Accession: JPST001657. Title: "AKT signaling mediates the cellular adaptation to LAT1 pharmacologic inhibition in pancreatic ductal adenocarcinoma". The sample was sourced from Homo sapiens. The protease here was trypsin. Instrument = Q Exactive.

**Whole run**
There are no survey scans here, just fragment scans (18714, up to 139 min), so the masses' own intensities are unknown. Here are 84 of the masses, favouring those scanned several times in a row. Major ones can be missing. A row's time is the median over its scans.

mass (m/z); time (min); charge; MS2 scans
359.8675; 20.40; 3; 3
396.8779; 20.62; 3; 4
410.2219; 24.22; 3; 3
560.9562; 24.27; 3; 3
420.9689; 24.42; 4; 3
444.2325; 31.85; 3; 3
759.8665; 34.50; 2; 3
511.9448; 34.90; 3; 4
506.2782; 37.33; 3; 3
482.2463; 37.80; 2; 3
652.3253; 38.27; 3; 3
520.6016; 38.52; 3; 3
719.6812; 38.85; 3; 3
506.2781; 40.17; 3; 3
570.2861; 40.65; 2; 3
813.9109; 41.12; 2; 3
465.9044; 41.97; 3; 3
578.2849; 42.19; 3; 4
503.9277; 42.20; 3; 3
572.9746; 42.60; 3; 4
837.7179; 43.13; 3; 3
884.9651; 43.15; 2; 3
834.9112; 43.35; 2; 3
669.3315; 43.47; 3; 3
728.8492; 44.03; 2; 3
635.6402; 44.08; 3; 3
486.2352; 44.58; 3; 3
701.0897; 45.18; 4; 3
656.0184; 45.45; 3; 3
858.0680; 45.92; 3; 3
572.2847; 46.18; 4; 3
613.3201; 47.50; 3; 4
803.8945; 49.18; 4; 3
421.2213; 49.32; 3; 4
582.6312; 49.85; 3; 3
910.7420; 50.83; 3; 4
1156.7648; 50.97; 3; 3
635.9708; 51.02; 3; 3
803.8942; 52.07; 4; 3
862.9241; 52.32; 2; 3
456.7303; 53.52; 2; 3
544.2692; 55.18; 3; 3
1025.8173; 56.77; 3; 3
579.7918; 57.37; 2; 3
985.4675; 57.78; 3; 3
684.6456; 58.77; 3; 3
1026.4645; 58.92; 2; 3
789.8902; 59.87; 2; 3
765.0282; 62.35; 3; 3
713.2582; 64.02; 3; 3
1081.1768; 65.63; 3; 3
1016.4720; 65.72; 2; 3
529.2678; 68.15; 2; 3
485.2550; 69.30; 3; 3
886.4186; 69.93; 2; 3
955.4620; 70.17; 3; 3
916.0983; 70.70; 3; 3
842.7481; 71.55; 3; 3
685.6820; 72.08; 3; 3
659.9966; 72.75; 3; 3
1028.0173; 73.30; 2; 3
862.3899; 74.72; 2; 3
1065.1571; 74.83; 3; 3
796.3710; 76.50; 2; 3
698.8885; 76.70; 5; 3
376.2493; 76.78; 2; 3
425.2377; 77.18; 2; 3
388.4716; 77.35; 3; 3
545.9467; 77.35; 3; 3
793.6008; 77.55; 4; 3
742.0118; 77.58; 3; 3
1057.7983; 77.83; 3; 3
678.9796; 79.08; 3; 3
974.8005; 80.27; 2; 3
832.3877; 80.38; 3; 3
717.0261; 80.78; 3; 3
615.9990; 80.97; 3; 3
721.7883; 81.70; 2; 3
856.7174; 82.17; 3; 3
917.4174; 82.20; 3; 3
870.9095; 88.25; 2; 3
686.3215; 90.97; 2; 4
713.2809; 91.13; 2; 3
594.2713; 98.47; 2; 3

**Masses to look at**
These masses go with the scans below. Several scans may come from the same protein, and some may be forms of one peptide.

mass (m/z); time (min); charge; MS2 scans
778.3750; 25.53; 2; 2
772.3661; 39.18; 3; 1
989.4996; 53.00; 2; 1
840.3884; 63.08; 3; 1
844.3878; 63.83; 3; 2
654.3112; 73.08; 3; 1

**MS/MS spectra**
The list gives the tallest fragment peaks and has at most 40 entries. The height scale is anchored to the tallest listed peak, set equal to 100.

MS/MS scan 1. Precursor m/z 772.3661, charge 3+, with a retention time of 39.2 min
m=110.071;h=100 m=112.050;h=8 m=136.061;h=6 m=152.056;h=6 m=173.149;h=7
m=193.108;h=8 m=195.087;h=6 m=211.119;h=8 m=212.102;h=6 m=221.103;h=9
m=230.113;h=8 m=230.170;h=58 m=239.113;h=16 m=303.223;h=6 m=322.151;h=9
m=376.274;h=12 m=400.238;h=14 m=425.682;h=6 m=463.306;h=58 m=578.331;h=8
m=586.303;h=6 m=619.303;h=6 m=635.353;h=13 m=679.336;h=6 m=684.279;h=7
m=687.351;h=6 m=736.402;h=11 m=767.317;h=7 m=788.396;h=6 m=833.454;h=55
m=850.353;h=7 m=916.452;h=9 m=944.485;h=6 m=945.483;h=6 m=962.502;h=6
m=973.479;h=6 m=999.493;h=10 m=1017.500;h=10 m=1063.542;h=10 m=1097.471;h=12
Peaks accounted for: 376.27 is y1 | 463.31 is y2 | 578.33 is y3 | 635.35 is y4 | 736.40 is y5 | 833.45 is y6 | 962.50 is y7 | 1063.54 is y8 | 684.28 is b4 | 944.49 is y7-H2O | 400.24 is b2-H3PO4 | 586.30 is b4-H3PO4 | 687.35 is b5-H3PO4 | 767.32 is b5-H2O | 788.40 is b6-H3PO4 | 916.45 is b7-H3PO4 | 1017.50 is b8-H3PO4 | 1097.47 is b8-H2O | 303.22 is a1 | 211.12 is int(TH-CO) | 212.10 is int(TQ-H2O) | 221.10 is int(TH-H2O) | 230.11 is int(TQ) | 239.11 is int(TH) | 110.07 is immonium H | 230.17 is cleaved tag | 945.48 is y7-H2O 13C
Possible identities:
1. (+229.16)-TS(+79.97)GETTQTHTEPTGDSK(+229.16): likely
2. (+229.16)-T(+79.97)SGETTQTHTEPTGDSK(+229.16): long shot
The site of the modification is ambiguous.
Protein: Proliferation marker protein Ki-67 (MKI67, P46013)

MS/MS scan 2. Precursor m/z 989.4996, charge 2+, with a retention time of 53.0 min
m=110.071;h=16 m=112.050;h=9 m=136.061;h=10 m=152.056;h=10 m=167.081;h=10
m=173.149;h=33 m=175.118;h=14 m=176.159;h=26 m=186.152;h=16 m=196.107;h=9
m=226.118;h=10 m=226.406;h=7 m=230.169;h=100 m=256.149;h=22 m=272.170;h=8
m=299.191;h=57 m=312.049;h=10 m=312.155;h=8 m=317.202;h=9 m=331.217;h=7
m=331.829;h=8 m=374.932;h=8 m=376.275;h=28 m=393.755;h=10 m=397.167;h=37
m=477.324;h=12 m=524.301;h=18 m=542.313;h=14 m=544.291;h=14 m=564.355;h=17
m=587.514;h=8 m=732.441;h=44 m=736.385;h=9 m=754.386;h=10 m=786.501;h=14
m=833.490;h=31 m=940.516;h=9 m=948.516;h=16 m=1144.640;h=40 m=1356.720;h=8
Peaks accounted for: 376.28 is y1 | 477.32 is y2 | 564.36 is y3 | 732.44 is y5 | 833.49 is y6 | 948.52 is y7 | 524.30 is y8++ | 1144.64 is y9 | 1356.72 is y11 | 397.17 is b1 | 736.39 is b5-H3PO4 | 940.52 is p-H3PO4++ | 312.16 is int(DPV) | 230.17 is cleaved tag
Possible identities:
1. (+229.16)-S(+79.97)PQPDPVDTPASTK(+229.16): near certain
Protein: Proliferation marker protein Ki-67 (MKI67, P46013)

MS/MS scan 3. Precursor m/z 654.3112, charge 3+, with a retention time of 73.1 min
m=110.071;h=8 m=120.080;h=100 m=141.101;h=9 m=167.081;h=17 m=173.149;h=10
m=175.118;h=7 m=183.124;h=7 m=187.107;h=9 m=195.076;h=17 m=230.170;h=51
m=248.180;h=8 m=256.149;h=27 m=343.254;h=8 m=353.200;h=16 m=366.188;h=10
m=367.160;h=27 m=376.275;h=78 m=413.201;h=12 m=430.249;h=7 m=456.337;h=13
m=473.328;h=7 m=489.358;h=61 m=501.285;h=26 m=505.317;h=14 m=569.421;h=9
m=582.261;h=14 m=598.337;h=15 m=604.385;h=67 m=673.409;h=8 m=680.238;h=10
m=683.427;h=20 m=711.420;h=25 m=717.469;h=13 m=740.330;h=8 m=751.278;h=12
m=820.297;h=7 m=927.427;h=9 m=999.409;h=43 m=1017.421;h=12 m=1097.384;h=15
Peaks accounted for: no ion series assigned
Possible identities: unidentified

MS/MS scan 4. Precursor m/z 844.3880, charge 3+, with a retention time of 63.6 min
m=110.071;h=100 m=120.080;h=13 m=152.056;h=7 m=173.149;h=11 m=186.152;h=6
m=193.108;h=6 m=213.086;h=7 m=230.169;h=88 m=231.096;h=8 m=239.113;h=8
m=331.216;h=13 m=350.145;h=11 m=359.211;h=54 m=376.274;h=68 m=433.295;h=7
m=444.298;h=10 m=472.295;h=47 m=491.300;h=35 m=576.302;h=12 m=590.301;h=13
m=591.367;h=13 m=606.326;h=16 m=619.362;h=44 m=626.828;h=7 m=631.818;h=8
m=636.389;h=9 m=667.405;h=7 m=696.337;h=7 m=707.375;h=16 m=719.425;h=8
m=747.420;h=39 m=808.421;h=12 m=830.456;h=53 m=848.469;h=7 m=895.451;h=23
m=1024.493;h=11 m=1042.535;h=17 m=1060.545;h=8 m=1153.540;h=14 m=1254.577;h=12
Peaks accounted for: 376.27 is y1 | 491.30 is y2 | 606.33 is y3 | 707.38 is y4 | 808.42 is y5 | 895.45 is y6 | 1024.49 is y7 | 1153.54 is y8 | 1254.58 is y9 | 359.21 is b1 | 472.30 is b2 | 619.36 is b3 | 747.42 is b4 | 830.46 is b5-H3PO4 | 1042.54 is b7-H3PO4 | 590.30 is b8-H3PO4++ | 331.22 is a1 | 444.30 is a2 | 591.37 is a3 | 719.43 is a4 | 213.09 is int(PD) | 231.10 is int(TE) | 239.11 is int(HT) | 350.15 is int(PDH) | 110.07 is immonium H | 120.08 is immonium F | 230.17 is cleaved tag
Possible identities:
1. (+229.16)-ELFQT(+79.97)PDHTEESTTDDK(+229.16): very likely
2. (+229.16)-ELFQTPDHT(+79.97)EESTTDDK(+229.16): long shot
The site of the modification is ambiguous.
Protein: Proliferation marker protein Ki-67 (MKI67, P46013)

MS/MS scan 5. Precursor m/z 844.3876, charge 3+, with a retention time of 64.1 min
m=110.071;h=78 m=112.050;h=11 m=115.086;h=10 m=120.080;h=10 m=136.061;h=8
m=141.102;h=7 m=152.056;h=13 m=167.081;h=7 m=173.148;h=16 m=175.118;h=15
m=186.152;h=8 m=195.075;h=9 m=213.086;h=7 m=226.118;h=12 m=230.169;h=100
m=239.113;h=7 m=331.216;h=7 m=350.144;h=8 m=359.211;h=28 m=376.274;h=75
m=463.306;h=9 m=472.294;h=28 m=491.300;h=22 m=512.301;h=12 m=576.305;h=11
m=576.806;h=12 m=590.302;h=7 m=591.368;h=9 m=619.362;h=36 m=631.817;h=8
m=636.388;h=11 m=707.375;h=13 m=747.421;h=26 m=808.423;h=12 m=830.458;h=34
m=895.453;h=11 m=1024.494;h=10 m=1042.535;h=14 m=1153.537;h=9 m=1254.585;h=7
The same precursor as scan 4. Shared peaks include scan 4's y1, y2, y4, y5, y6, y7, y8 and y9.
Peaks accounted for: 376.27 is y1 | 491.30 is y2 | 707.38 is y4 | 808.42 is y5 | 895.45 is y6 | 1024.49 is y7 | 1153.54 is y8 | 1254.59 is y9 | 359.21 is b1 | 472.29 is b2 | 619.36 is b3 | 747.42 is b4 | 830.46 is b5-H3PO4 | 1042.54 is b7-H3PO4 | 590.30 is b8-H3PO4++ | 331.22 is a1 | 591.37 is a3 | 213.09 is int(PD) | 239.11 is int(HT) | 350.14 is int(PDH) | 110.07 is immonium H | 120.08 is immonium F | 230.17 is cleaved tag
Possible identities:
1. (+229.16)-ELFQT(+79.97)PDHTEESTTDDK(+229.16): near certain
Protein: Proliferation marker protein Ki-67 (MKI67, P46013)

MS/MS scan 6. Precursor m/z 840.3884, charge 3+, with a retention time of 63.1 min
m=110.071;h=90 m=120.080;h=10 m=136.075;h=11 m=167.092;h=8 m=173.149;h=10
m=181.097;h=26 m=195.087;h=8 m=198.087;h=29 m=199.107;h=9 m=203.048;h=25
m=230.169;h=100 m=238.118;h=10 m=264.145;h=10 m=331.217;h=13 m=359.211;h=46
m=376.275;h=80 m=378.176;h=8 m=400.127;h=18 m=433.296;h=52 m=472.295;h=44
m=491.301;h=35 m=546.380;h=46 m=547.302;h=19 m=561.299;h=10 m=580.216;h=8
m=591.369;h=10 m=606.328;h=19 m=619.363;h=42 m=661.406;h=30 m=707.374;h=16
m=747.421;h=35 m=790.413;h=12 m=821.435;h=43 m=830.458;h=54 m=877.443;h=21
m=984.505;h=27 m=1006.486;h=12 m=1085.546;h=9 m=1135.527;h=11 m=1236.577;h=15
Peaks accounted for: 376.28 is y1 | 491.30 is y2 | 606.33 is y3 | 707.37 is y4 | 359.21 is b1 | 472.30 is b2 | 619.36 is b3 | 747.42 is b4 | 790.41 is y5-CH4SO | 877.44 is y6-CH4SO | 1006.49 is y7-CH4SO | 1135.53 is y8-CH4SO | 1236.58 is y9-CH4SO | 830.46 is b5-H3PO4 | 561.30 is b8-H3PO4++ | 331.22 is a1 | 591.37 is a3 | 167.09 is int(GH-CO) | 195.09 is int(GH) | 110.07 is immonium H | 120.08 is immonium F | 230.17 is cleaved tag
Possible identities:
1. (+229.16)-ELFQT(+79.97)PGHTEESM(+15.99)TDDK(+229.16): very likely
Protein: Proliferation marker protein Ki-67 (MKI67, P46013)

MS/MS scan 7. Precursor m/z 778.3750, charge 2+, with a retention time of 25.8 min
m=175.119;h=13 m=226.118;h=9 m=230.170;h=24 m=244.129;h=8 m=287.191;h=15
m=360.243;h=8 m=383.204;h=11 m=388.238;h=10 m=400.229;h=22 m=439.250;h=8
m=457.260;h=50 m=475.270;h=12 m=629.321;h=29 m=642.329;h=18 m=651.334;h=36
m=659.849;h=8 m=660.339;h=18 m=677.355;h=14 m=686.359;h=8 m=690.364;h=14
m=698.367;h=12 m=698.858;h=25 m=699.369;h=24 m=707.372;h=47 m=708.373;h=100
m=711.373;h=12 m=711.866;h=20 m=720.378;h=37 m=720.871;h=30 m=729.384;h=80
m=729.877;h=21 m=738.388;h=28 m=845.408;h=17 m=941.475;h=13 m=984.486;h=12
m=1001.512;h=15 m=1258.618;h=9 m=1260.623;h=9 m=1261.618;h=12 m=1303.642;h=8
Peaks accounted for: 175.12 is y1 | 400.23 is y3 | 1001.51 is y9 | 287.19 is b1 | 388.24 is b2 | 383.20 is y3-NH3 | 984.49 is y9-NH3 | 457.26 is b3-H3PO4 | 642.33 is b11-H3PO4++ | 360.24 is a2 | 729.38 is p-H3PO4++ | 230.17 is cleaved tag
Possible identities:
1. (+229.16)-GTS(+79.97)PSSSSRPQR: likely
Protein: Nuclear pore complex protein Nup93 (NUP93, Q8N1F7), if the peptide is right

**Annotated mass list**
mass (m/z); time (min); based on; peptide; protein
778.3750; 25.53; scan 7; (+229.16)-GTS(+79.97)PSSSSRPQR (uncertain); NUP93, if the peptide is right
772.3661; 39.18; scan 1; (+229.16)-TS(+79.97)GETTQTHTEPTGDSK(+229.16) (site uncertain); MKI67
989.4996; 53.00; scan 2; (+229.16)-S(+79.97)PQPDPVDTPASTK(+229.16); MKI67
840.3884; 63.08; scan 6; (+229.16)-ELFQT(+79.97)PGHTEESM(+15.99)TDDK(+229.16); MKI67
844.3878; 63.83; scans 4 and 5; (+229.16)-ELFQT(+79.97)PDHTEESTTDDK(+229.16); MKI67
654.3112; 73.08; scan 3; unassigned; -

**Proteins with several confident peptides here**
- Scans 1, 2, 4, 5 and 6: 4 peptides of Proliferation marker protein Ki-67 (MKI67, P46013). These scans cover residues 1959-1975, 2081-2097, 2344-2357 and 2504-2520 of its 3256 residues.